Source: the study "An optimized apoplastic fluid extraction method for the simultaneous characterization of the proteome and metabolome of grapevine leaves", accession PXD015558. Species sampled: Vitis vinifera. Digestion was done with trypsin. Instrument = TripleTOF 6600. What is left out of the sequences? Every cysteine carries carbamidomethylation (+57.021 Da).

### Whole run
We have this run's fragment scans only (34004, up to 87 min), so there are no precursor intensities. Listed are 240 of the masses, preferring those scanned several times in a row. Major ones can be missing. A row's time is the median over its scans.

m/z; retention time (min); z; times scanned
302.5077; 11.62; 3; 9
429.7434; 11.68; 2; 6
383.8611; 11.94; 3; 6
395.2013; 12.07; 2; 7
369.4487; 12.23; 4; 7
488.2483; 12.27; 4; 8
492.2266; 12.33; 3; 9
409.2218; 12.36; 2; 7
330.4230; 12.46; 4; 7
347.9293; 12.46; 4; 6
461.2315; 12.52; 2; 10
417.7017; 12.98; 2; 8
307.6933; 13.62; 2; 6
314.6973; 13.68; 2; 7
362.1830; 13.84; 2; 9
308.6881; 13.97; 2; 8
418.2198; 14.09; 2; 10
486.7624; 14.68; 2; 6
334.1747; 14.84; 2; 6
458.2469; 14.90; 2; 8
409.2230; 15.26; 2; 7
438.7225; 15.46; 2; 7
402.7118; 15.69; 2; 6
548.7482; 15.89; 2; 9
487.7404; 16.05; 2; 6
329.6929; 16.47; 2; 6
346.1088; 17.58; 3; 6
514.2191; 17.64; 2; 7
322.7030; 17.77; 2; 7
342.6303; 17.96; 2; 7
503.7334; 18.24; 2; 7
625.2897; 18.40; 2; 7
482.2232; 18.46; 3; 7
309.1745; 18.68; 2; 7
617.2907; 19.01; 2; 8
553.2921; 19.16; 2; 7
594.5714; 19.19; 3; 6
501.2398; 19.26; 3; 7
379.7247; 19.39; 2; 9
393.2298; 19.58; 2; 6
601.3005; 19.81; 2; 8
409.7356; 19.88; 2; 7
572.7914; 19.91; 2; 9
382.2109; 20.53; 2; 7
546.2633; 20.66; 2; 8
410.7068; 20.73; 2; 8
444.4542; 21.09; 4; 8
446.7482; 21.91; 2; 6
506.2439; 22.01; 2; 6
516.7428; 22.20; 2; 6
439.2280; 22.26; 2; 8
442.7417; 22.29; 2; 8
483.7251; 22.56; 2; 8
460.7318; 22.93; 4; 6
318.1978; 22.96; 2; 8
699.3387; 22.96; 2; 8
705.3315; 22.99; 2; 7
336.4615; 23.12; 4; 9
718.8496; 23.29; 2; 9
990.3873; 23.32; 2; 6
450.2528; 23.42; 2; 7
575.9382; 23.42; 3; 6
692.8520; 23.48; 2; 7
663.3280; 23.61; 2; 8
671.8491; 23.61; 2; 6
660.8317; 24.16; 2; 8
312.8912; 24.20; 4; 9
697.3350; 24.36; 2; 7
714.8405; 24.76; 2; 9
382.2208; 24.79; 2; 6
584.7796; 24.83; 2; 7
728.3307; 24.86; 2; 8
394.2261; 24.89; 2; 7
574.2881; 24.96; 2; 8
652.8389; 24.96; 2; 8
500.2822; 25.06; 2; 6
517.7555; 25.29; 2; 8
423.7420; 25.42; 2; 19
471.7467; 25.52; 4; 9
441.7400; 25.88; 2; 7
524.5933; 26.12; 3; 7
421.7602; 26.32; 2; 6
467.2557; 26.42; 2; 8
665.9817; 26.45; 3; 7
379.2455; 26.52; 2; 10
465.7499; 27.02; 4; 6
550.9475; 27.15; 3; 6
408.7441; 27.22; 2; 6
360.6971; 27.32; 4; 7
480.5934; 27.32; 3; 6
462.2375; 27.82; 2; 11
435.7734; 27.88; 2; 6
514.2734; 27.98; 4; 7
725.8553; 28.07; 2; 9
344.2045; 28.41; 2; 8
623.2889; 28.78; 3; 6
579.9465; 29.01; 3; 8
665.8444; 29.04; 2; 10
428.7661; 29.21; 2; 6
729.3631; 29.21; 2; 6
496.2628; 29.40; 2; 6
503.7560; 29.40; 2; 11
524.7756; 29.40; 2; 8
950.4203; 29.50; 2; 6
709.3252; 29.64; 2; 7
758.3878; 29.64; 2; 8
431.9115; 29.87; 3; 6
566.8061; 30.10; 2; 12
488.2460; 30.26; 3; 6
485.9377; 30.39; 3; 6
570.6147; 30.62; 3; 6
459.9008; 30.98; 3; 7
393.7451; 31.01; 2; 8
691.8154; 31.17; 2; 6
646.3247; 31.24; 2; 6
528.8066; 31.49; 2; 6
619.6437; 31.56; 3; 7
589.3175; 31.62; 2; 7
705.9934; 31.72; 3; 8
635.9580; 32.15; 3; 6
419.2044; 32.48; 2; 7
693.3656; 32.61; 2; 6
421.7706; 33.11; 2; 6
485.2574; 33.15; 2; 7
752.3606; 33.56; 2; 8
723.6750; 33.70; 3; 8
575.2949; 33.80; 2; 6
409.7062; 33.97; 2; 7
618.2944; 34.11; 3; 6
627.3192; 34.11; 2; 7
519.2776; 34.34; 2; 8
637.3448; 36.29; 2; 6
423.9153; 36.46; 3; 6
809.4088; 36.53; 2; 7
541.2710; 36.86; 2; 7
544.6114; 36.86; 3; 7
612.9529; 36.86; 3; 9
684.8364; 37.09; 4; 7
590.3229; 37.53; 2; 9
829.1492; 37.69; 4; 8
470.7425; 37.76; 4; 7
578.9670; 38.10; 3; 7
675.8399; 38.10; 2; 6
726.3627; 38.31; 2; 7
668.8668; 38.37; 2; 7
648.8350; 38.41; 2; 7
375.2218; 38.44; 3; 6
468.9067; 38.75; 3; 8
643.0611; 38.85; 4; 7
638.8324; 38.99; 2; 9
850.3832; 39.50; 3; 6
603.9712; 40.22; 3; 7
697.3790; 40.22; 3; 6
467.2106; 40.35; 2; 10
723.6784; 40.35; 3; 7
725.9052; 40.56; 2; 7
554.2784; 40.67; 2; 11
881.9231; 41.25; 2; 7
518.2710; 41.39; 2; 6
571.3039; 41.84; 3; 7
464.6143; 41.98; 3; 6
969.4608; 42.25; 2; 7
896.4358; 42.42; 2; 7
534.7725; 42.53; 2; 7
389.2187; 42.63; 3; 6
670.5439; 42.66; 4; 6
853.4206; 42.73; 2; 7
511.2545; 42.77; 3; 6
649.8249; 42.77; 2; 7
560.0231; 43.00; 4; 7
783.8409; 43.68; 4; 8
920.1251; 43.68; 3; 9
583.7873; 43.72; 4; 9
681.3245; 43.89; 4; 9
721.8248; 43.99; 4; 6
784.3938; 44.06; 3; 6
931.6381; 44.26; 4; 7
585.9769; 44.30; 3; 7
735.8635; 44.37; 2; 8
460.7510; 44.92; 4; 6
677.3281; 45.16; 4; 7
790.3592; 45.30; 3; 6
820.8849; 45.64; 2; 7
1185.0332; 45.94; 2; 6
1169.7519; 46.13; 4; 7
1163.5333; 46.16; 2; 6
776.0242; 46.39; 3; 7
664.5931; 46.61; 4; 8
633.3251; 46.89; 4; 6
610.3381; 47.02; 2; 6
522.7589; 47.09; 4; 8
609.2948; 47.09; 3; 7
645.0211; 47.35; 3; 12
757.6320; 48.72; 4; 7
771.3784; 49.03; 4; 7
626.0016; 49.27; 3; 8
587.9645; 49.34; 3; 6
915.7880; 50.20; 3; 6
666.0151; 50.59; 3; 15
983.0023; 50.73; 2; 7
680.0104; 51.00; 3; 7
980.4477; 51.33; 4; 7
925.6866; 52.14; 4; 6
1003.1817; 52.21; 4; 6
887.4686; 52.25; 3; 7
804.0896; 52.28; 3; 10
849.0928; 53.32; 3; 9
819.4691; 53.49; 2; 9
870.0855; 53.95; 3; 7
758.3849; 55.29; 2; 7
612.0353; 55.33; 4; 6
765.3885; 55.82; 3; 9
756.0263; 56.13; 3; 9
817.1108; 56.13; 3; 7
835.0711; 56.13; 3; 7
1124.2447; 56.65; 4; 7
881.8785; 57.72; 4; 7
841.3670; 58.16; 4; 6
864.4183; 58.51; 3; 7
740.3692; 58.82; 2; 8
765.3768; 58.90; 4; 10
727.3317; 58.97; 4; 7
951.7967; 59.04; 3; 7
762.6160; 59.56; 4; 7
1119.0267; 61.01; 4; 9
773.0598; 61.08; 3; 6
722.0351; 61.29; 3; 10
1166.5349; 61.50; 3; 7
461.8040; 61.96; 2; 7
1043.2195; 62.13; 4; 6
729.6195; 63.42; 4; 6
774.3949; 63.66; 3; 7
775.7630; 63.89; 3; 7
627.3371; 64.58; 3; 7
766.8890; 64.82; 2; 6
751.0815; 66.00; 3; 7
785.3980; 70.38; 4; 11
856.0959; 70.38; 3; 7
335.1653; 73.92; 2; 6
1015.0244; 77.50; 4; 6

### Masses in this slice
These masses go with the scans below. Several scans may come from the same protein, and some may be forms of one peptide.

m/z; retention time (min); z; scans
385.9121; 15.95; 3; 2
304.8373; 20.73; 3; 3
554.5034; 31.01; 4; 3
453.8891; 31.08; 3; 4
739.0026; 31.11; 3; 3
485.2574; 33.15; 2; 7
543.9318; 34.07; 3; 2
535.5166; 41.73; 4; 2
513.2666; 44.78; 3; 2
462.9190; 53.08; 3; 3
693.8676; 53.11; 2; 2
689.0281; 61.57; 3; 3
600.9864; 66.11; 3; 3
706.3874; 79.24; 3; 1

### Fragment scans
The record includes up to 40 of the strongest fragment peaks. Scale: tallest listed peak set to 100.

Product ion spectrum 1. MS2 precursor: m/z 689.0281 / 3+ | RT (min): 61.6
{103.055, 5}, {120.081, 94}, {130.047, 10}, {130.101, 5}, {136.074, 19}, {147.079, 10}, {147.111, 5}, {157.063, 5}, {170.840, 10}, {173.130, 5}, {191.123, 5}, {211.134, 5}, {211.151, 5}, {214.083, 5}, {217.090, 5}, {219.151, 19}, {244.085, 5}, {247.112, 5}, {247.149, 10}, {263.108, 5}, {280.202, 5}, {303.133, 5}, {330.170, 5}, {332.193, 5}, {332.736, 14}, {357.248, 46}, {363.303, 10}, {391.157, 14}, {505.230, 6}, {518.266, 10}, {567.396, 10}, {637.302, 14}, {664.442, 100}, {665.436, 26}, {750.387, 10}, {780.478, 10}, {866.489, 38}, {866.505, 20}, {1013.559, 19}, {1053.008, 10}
Peak identities: y1 at 147.111, y3 at 357.248, y5 at 567.396, y6 at 664.442, y6²⁺ at 332.736, y8 at 866.505, y9 at 1013.559, b2 at 247.149, b5 at 637.302, b6 at 750.387, a2 at 219.151, int. FD at 263.108, int. SSGA at 303.133, int. FDQ at 391.157, immonium F at 120.081, y6 M+1 at 665.436
Suggested sequence: FVFDQISSGAFSDPPLPLK
Chance of being right: 0.99
Source protein: Esterase (VitviT2T_027082, A0ABY9DRP3)

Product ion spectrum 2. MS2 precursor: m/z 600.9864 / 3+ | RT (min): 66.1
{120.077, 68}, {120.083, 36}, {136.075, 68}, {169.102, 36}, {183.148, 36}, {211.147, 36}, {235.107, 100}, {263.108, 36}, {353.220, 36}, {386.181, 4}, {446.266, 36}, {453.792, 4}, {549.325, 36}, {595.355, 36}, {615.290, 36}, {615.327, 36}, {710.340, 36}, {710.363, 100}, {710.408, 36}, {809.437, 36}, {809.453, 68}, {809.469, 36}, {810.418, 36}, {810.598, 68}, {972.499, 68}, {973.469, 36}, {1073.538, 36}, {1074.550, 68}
Peak identities: y5 at 595.355, y6 at 710.363, y7 at 809.437, y8 at 972.499, y9 at 1073.538, b2 at 263.108, b6 at 615.327, b7-H2O at 710.408, a2 at 235.107, int. PL-CO at 183.148, int. PL at 211.147, int. PLAA at 353.220, immonium F at 120.083, immonium Y at 136.075
Suggested sequence: DFPLAAITYVDVYSVK
Chance of being right: 0.90
Source protein: Esterase (VitviT2T_027082, A0ABY9DRP3)

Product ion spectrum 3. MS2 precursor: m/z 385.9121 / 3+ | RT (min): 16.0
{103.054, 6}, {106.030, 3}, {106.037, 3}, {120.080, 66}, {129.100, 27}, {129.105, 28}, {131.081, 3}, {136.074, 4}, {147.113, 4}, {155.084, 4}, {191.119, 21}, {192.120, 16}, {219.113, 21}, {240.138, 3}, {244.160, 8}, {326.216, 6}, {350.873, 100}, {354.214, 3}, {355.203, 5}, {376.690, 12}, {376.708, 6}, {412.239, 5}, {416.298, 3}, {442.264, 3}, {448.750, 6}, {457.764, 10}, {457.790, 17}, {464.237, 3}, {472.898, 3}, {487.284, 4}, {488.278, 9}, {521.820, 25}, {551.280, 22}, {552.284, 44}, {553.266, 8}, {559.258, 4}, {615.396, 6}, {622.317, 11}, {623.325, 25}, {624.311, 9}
Peak identities: y1 at 147.113, y3 at 416.298, y5 at 615.396, y8²⁺ at 457.764, y9²⁺ at 521.820, b4 at 442.264, y1-H2O at 129.100
Suggested sequence: LKEAVAQLRK
Chance of being right: 0.90
Source protein: Esterase (VitviT2T_027082, A0ABY9DRP3)

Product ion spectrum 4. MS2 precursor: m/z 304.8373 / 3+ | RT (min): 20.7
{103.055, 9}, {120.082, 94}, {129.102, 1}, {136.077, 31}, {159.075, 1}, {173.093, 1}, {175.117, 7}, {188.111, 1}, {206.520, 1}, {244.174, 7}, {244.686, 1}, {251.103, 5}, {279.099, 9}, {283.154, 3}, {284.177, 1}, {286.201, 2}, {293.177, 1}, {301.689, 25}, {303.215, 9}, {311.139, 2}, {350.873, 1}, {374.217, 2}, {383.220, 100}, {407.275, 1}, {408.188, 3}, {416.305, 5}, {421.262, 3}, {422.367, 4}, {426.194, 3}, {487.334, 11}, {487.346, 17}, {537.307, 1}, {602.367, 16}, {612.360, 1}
Peak identities: y1 at 175.117, y2 at 303.215, y3 at 416.305, y4 at 487.334, y4²⁺ at 244.174, y5 at 602.367, y5²⁺ at 301.689, y6²⁺ at 383.220, b2 at 311.139, y5-NH3²⁺ at 293.177, y6-H2O²⁺ at 374.217, a2 at 283.154, int. YD-CO at 251.103, int. YD at 279.099, immonium F at 120.082, immonium Y at 136.077
Suggested sequence: FYDAIKR
Chance of being right: 0.99
Source protein: non-reducing end alpha-L-arabinofuranosidase (VIT_08s0040g00320, F6HQS7)

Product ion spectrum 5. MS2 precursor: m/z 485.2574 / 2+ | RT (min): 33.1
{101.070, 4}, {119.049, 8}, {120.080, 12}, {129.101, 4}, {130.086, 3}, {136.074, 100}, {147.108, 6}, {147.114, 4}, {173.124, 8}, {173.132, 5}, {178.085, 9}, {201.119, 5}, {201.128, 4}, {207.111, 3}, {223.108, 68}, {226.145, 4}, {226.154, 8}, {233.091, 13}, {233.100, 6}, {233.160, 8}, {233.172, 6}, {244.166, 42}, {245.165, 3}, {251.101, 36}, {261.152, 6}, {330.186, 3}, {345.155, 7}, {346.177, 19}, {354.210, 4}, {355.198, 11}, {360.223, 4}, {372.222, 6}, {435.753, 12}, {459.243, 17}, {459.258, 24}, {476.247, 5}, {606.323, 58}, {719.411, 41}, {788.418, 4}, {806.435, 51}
Peak identities: y1 at 147.114, y2 at 244.166, y3 at 372.222, y4 at 459.258, y5 at 606.323, y6 at 719.411, y7 at 806.435, b2 at 251.101, y1-H2O at 129.101, y1-NH3 at 130.086, y2-H2O at 226.154, y3-H2O at 354.210, y3-NH3 at 355.198, y7-H2O at 788.418, b2-H2O at 233.091, b3-H2O at 346.177, a2 at 223.108, p-H2O²⁺ at 476.247, int. SL-CO at 173.132, int. SL at 201.119, immonium Q at 101.070, immonium F at 120.080, immonium Y at 136.074
Suggested sequence: YSLFSQPK
Chance of being right: 0.99
Source protein: Esterase (VitviT2T_027082, A0ABY9DRP3)

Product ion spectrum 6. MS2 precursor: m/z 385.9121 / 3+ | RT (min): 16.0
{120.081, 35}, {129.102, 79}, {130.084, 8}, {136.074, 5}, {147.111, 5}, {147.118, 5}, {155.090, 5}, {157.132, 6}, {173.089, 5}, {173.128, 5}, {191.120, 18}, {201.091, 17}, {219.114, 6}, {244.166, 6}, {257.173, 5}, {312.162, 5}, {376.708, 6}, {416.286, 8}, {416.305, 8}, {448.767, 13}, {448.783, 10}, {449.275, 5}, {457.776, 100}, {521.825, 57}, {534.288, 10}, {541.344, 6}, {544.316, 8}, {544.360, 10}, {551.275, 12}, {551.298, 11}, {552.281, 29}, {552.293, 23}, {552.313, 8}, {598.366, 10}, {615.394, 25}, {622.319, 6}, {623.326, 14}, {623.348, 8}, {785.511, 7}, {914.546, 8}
The same precursor as scan 3 and at about the same time. The peaks in common include that scan's y1, y3, y5, y8²⁺ and y9²⁺.
Peak identities: y1 at 147.111, y3 at 416.305, y4 at 544.360, y5 at 615.394, y7 at 785.511, y8 at 914.546, y8²⁺ at 457.776, y9²⁺ at 521.825, b5 at 541.344, y1-H2O at 129.102, y1-NH3 at 130.084, y5-NH3 at 598.366, y8-H2O²⁺ at 448.767, y8-NH3²⁺ at 449.275, int. EA at 201.091
Suggested sequence: LKEAVAQLRK
Chance of being right: 0.99
Source protein: Esterase (VitviT2T_027082, A0ABY9DRP3)

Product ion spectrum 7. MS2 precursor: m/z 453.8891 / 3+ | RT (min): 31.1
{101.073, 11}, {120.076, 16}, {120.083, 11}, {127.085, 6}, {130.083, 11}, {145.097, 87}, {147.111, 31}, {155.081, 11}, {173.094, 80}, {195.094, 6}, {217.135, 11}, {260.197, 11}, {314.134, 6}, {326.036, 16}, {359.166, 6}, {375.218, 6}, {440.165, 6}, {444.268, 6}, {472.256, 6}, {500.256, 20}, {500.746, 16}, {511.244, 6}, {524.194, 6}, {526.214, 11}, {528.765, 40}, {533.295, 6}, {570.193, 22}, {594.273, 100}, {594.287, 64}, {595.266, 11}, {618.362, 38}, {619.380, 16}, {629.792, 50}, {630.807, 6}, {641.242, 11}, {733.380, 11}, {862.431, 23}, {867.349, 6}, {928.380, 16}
Peak identities: y1 at 147.111, y2 at 260.197, y5 at 618.362, y6 at 733.380, y7 at 862.431, y8²⁺ at 500.256, y9²⁺ at 528.765, y10²⁺ at 594.273, y11²⁺ at 629.792, b2 at 173.094, b6²⁺ at 314.134, y1-NH3 at 130.083, b2-H2O at 155.081, a2 at 145.097, int. PFN at 359.166, int. PFNL at 472.256, immonium F at 120.083
Suggested sequence: TAMGHEDPFNLK
Chance of being right: 0.90
Source protein: non-reducing end alpha-L-arabinofuranosidase (VIT_08s0040g00320, F6HQS7)

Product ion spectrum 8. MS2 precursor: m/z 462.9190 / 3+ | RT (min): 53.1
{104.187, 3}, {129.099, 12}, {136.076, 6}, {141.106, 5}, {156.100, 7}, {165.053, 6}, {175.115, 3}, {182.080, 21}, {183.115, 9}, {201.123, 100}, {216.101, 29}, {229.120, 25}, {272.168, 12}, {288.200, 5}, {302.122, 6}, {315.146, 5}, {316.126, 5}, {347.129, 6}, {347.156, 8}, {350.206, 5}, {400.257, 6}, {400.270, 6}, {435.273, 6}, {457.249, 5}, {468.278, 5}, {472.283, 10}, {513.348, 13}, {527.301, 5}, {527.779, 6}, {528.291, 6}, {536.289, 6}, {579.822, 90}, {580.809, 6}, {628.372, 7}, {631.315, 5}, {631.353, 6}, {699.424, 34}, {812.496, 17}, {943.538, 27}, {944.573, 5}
Peak identities: y1 at 175.115, y2 at 272.168, y3 at 400.270, y4 at 513.348, y5 at 628.372, y6 at 699.424, y6²⁺ at 350.206, y7 at 812.496, y8 at 943.538, y8²⁺ at 472.283, y9²⁺ at 536.289, y10²⁺ at 579.822, b2 at 229.120, y9-H2O²⁺ at 527.301, y9-NH3²⁺ at 527.779, a2 at 201.123, p-NH3³⁺ at 457.249, int. SQ at 216.101
Suggested sequence: DLSQMIADLKPR
Chance of being right: 0.99
Source protein: non-reducing end alpha-L-arabinofuranosidase (VIT_08s0040g00320, F6HQS7)

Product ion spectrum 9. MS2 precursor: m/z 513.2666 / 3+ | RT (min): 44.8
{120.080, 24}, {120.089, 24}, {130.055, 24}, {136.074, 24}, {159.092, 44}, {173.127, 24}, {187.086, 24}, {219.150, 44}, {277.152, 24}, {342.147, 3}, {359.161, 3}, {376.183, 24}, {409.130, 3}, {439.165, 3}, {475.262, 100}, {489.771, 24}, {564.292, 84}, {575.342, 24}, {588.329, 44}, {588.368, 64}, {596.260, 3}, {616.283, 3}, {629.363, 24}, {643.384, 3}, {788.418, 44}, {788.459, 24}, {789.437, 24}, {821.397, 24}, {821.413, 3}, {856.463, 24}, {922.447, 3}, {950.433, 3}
Peak identities: y3 at 376.183, y4 at 475.262, y5 at 588.329, y7 at 788.418, b7 at 564.292, b9 at 821.413, b10 at 950.433, y3-NH3 at 359.161, a10 at 922.447, immonium W at 159.092
Suggested sequence: HAGAGGLWAELVSNR
Chance of being right: 0.90
Source protein: non-reducing end alpha-L-arabinofuranosidase (VIT_08s0040g00320, F6HQS7)

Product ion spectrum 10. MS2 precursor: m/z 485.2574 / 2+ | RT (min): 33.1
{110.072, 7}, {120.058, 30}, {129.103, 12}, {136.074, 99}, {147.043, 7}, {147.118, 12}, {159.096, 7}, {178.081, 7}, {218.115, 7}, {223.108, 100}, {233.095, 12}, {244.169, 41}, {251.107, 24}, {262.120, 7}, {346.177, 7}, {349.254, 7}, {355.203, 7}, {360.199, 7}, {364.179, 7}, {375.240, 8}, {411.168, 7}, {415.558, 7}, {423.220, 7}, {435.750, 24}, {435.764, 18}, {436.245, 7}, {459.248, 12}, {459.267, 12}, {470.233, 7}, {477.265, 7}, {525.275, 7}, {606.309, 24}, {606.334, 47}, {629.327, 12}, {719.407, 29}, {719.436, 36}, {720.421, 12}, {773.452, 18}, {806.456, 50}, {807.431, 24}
The same precursor as scan 5 and at about the same time. The peaks in common include scan 5's b2, y1, y2, y4, y5 and y6.
Peak identities: y1 at 147.118, y2 at 244.169, y4 at 459.248, y5 at 606.334, y6 at 719.407, y6²⁺ at 360.199, y7 at 806.456, b2 at 251.107, b3 at 364.179, y1-H2O at 129.103, y3-NH3 at 355.203, b2-H2O at 233.095, b3-H2O at 346.177, a2 at 223.108, immonium Y at 136.074, y6 M+1 at 720.421
Suggested sequence: YSLFSQPK
Chance of being right: 0.99
Source protein: Esterase (VitviT2T_027082, A0ABY9DRP3)

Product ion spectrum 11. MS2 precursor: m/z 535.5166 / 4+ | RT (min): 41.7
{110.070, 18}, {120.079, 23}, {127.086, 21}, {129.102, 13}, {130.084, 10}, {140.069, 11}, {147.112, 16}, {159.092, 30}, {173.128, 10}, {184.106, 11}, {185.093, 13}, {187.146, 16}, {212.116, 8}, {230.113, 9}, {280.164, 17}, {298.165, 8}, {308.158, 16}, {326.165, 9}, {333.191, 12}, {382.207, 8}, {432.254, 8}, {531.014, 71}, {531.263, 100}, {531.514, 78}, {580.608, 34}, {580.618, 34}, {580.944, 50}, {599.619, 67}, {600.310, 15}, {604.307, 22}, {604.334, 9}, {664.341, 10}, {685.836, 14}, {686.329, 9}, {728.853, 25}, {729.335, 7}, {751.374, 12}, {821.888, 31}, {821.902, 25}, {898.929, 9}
Peak identities: y1 at 147.112, y2 at 333.191, y3 at 432.254, y5 at 604.307, y6 at 751.374, y12²⁺ at 728.853, y13²⁺ at 821.888, y14³⁺ at 580.618, y15²⁺ at 898.929, y15³⁺ at 599.619, b2 at 230.113, y1-H2O at 129.102, y1-NH3 at 130.084, b3-NH3 at 326.165, b4-H2O at 382.207, b12-H2O²⁺ at 685.836, b12-NH3²⁺ at 686.329, p-H2O⁴⁺ at 531.014, p-NH3⁴⁺ at 531.263, immonium H at 110.070, immonium F at 120.079, immonium W at 159.092, p-NH3⁴⁺ M+1 at 531.514, y14³⁺ M+1 at 580.944
Suggested sequence: QTIGPWEERPGHFGDVWK
Chance of being right: 0.99
Source protein: non-reducing end alpha-L-arabinofuranosidase (VIT_08s0040g00320, F6HQS7)

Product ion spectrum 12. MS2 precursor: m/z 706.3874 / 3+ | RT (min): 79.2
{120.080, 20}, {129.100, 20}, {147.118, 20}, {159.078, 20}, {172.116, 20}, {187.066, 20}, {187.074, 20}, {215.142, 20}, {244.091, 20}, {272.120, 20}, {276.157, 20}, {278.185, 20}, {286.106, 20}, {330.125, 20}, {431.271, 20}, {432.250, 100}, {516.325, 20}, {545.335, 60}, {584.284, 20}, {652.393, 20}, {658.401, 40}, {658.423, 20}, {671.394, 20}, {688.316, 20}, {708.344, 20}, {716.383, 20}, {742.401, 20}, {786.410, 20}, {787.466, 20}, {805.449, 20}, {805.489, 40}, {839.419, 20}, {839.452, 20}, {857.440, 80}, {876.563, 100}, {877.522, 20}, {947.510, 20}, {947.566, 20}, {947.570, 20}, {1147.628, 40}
Peak identities: y1 at 147.118, y2 at 276.157, y4 at 432.250, y5 at 545.335, y6 at 658.423, y7 at 805.489, y9 at 947.566, y11 at 1147.628, b2 at 187.074, b3 at 244.091, b9 at 786.410, b10 at 857.440, y1-H2O at 129.100, y7-H2O at 787.466, b7-H2O at 584.284, b10-H2O at 839.419, a2 at 159.078, int. TL at 215.142, int. FLIG at 431.271, immonium F at 120.080
Suggested sequence: DAGSGTLLAALAEAAFLIGVEK
Chance of being right: 0.99
Source protein: non-reducing end alpha-L-arabinofuranosidase (VIT_08s0040g00320, F6HQS7)

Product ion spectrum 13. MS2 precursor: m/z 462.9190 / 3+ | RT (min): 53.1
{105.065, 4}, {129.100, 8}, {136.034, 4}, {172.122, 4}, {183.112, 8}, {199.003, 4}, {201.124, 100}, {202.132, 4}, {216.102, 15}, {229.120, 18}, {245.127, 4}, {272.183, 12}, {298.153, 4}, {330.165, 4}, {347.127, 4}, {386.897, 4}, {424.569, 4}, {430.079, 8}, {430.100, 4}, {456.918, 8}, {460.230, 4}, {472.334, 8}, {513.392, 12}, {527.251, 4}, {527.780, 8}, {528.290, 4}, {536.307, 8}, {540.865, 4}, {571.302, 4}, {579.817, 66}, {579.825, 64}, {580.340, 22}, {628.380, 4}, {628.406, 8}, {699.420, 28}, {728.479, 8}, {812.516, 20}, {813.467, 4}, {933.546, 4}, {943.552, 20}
The same precursor as scan 8 and at about the same time. Recurring here: scan 8's b2, y5, y6, y8 and y10²⁺.
Peak identities: y2 at 272.183, y5 at 628.380, y6 at 699.420, y7 at 812.516, y8 at 943.552, y9²⁺ at 536.307, y10²⁺ at 579.817, b2 at 229.120, y9-NH3²⁺ at 527.780, y10-NH3²⁺ at 571.302, a2 at 201.124, p-H2O³⁺ at 456.918, int. SQ at 216.102, int. LSQM at 460.230, y9-NH3²⁺ M+1 at 528.290
Suggested sequence: DLSQMIADLKPR
Chance of being right: 0.99
Source protein: non-reducing end alpha-L-arabinofuranosidase (VIT_08s0040g00320, F6HQS7)

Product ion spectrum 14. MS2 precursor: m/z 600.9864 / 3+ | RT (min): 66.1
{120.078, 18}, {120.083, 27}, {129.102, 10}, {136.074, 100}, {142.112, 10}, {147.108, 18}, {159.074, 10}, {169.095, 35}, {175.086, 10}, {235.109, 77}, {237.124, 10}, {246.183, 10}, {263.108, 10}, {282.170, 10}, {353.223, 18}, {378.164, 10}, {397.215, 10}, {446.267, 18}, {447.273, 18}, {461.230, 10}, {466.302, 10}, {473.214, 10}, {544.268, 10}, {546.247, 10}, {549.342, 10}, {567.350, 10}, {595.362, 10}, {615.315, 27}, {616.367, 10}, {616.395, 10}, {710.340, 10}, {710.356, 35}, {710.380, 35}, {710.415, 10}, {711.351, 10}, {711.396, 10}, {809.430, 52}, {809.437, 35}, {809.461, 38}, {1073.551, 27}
The same precursor as scan 2 and at about the same time. Recurring here: that scan's b2, b6, y5, y6, y7 and y9.
Peak identities: y1 at 147.108, y2 at 246.183, y5 at 595.362, y6 at 710.380, y7 at 809.437, y9 at 1073.551, b2 at 263.108, b5 at 544.268, b6 at 615.315, y1-H2O at 129.102, a2 at 235.109, int. PLAA at 353.223, int. YVD at 378.164, int. PLAAI at 466.302, int. PLAAIT at 567.350, immonium F at 120.083, immonium Y at 136.074
Suggested sequence: DFPLAAITYVDVYSVK
Chance of being right: 0.99
Source protein: Esterase (VitviT2T_027082, A0ABY9DRP3)

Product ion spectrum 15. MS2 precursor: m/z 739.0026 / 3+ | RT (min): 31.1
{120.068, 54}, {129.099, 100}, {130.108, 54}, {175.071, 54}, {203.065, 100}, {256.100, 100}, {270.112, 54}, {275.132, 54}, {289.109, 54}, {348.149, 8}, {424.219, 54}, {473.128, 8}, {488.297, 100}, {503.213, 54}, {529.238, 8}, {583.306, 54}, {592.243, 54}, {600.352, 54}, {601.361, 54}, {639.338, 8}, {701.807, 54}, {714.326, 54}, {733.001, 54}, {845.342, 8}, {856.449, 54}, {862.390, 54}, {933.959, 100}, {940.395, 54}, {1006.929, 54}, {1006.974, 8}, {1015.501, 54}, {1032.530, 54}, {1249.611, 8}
Peak identities: y3 at 424.219, y6 at 862.390, y8 at 1032.530, y17²⁺ at 1006.974, b2 at 203.065, b9 at 940.395, b11²⁺ at 592.243, y1-H2O at 129.099, y8-NH3 at 1015.501, y15-H2O²⁺ at 933.959, b3-H2O at 256.100, a2 at 175.071, p-H2O³⁺ at 733.001
Suggested sequence: DSAGCSKPHNEVAQYFNYK
Chance of being right: 0.90
Source protein: Esterase (VitviT2T_027082, A0ABY9DRP3)

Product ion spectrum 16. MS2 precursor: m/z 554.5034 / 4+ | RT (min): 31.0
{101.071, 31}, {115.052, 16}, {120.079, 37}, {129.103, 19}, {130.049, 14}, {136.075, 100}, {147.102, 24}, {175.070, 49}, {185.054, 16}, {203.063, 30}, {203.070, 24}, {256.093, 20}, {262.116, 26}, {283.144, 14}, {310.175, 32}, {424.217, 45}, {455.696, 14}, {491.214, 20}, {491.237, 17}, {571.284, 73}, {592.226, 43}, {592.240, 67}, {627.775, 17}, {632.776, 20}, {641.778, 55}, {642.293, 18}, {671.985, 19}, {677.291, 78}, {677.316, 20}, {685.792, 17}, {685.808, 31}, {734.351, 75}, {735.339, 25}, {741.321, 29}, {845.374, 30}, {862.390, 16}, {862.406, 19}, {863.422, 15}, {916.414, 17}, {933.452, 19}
Same neutral mass as scan 15, in a different charge state and at about the same time. Recurring here: that scan's b2, b11²⁺, y3 and y6.
Peak identities: y2 at 310.175, y3 at 424.217, y4 at 571.284, y5 at 734.351, y6 at 862.406, y7 at 933.452, b2 at 203.063, b11²⁺ at 592.240, b12²⁺ at 641.778, b13²⁺ at 677.291, b14²⁺ at 741.321, y1-H2O at 129.103, y6-NH3 at 845.374, y7-NH3 at 916.414, b2-H2O at 185.054, b3-H2O at 256.093, b12-H2O²⁺ at 632.776, a2 at 175.070, int. FN at 262.116, immonium Q at 101.071, immonium F at 120.079, immonium Y at 136.075, y6 M+1 at 863.422
Suggested sequence: DSAGCSKPHNEVAQYFNYK
Chance of being right: 0.90
Source protein: Esterase (VitviT2T_027082, A0ABY9DRP3)

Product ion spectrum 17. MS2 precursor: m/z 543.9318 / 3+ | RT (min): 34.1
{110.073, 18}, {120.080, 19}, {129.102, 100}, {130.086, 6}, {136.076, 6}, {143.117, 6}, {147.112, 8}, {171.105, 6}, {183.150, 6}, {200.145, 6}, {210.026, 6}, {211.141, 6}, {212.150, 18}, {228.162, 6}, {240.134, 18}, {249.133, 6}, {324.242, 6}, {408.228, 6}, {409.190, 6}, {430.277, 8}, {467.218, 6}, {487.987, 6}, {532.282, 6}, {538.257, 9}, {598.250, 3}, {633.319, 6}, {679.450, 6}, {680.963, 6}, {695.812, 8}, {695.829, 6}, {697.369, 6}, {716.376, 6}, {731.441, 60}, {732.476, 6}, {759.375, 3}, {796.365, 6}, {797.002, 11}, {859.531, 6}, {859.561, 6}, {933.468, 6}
Peak identities: y1 at 147.112, y5 at 532.282, y6 at 633.319, y7 at 796.365, y8 at 933.468, y8²⁺ at 467.218, y12²⁺ at 695.829, b2 at 240.134, b5 at 598.250, y1-H2O at 129.102, y1-NH3 at 130.086, b3-NH3 at 409.190, p-NH3³⁺ at 538.257, immonium H at 110.073, immonium Y at 136.076
Suggested sequence: [Delta:H(2)C(2)]-VNWDGVHYTEAANK
Chance of being right: 0.80
Source protein: Esterase (VitviT2T_027082, A0ABY9DRP3), if the peptide is right

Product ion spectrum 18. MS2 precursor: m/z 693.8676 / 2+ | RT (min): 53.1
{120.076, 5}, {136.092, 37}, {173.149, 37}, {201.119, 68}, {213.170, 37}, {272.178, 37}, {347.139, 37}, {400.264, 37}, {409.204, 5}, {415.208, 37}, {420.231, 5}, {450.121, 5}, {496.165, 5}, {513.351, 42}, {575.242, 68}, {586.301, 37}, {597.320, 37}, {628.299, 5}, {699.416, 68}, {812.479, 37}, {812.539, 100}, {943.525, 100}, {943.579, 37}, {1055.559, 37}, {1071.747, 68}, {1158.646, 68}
Same neutral mass as scan 8, in a different charge state and at about the same time. Shared peaks include that scan's y3, y4, y6, y7 and y8.
Peak identities: y2 at 272.178, y3 at 400.264, y4 at 513.351, y6 at 699.416, y7 at 812.479, y8 at 943.525, y10 at 1158.646, b5 at 575.242, a2 at 201.119, int. SQM at 347.139
Suggested sequence: DLSQMIADLKPR
Chance of being right: 0.90
Source protein: non-reducing end alpha-L-arabinofuranosidase (VIT_08s0040g00320, F6HQS7)

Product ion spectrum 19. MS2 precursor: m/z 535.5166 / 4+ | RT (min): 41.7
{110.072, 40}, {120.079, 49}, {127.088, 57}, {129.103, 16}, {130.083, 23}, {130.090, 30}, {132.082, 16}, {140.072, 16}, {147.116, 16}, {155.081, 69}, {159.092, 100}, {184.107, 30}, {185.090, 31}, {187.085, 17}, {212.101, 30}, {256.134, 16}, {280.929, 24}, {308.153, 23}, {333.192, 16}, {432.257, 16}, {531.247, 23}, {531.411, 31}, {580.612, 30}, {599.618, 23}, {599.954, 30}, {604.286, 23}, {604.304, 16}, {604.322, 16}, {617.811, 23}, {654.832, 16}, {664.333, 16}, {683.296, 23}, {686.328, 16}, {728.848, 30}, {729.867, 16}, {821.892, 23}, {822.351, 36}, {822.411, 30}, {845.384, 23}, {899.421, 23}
Same precursor as scan 11 and at about the same time. Shared peaks include scan 11's y1, y2, y3, y5, y12²⁺, y13²⁺, y14³⁺ and y15³⁺.
Peak identities: y1 at 147.116, y2 at 333.192, y3 at 432.257, y5 at 604.304, y11²⁺ at 664.333, y12²⁺ at 728.848, y13²⁺ at 821.892, y14³⁺ at 580.612, y15³⁺ at 599.618, y1-H2O at 129.103, y1-NH3 at 130.083, b2-H2O at 212.101, b12-NH3²⁺ at 686.328, b15-H2O²⁺ at 845.384, p-NH3⁴⁺ at 531.247, int. GP-CO at 127.088, int. GP at 155.081, immonium H at 110.072, immonium F at 120.079, immonium W at 159.092, y15³⁺ M+1 at 599.954
Suggested sequence: QTIGPWEERPGHFGDVWK
Chance of being right: 0.99
Source protein: non-reducing end alpha-L-arabinofuranosidase (VIT_08s0040g00320, F6HQS7)

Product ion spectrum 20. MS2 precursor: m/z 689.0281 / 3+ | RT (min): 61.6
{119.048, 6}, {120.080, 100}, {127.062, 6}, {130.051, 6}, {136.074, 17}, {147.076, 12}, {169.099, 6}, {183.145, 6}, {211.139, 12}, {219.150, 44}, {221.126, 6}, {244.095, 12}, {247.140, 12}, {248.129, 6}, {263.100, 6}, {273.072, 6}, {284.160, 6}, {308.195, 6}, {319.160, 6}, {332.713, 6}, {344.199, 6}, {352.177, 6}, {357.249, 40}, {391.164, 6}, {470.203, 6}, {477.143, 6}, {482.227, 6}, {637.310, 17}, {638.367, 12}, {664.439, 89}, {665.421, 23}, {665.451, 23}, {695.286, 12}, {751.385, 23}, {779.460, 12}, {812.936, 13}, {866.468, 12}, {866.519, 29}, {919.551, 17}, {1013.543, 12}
The same precursor as scan 1 and at about the same time. Recurring here: scan 1's b5, y3, y6, y8 and y9.
Peak identities: y3 at 357.249, y6 at 664.439, y6²⁺ at 332.713, y7 at 779.460, y8 at 866.519, y9 at 1013.543, b2 at 247.140, b5 at 637.310, a2 at 219.150, int. PL-CO at 183.145, int. PL at 211.139, int. DQ at 244.095, int. FD at 263.100, int. PPL at 308.195, int. FDQ at 391.164, immonium F at 120.080, y6 M+1 at 665.451
Suggested sequence: FVFDQISSGAFSDPPLPLK
Chance of being right: 0.90
Source protein: Esterase (VitviT2T_027082, A0ABY9DRP3)

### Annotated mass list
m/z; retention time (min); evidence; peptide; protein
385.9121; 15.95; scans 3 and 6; LKEAVAQLRK; Esterase (A0ABY9DRP3)
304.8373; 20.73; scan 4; FYDAIKR; non-reducing end alpha-L-arabinofuranosidase (F6HQS7)
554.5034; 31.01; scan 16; DSAGCSKPHNEVAQYFNYK; Esterase (A0ABY9DRP3)
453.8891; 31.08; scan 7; TAMGHEDPFNLK; non-reducing end alpha-L-arabinofuranosidase (F6HQS7)
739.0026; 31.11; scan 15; DSAGCSKPHNEVAQYFNYK; Esterase (A0ABY9DRP3)
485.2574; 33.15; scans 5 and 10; YSLFSQPK; Esterase (A0ABY9DRP3)
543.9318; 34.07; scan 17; [Delta:H(2)C(2)]-VNWDGVHYTEAANK (uncertain); Esterase (A0ABY9DRP3), if the peptide is right
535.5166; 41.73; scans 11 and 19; QTIGPWEERPGHFGDVWK; non-reducing end alpha-L-arabinofuranosidase (F6HQS7)
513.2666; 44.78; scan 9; HAGAGGLWAELVSNR; non-reducing end alpha-L-arabinofuranosidase (F6HQS7)
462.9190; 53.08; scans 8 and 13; DLSQMIADLKPR; non-reducing end alpha-L-arabinofuranosidase (F6HQS7)
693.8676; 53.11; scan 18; DLSQMIADLKPR; non-reducing end alpha-L-arabinofuranosidase (F6HQS7)
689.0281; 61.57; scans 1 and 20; FVFDQISSGAFSDPPLPLK; Esterase (A0ABY9DRP3)
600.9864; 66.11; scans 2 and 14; DFPLAAITYVDVYSVK; Esterase (A0ABY9DRP3)
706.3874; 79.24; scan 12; DAGSGTLLAALAEAAFLIGVEK; non-reducing end alpha-L-arabinofuranosidase (F6HQS7)

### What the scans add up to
- Scans 1, 2, 3, 5, 6, 10, 14, 15, 16 and 20: 5 peptides of Esterase (VitviT2T_027082, A0ABY9DRP3). These scans cover residues 293-345 and 408-426 of its 435 residues. Scan 17 may belong here too.
- Scans 4, 7, 8, 9, 11, 12, 13, 18 and 19: 6 peptides of non-reducing end alpha-L-arabinofuranosidase (VIT_08s0040g00320, F6HQS7). These scans cover residues 141-155, 327-338, 361-378, 447-458, 479-485 and 549-570 of its 755 residues.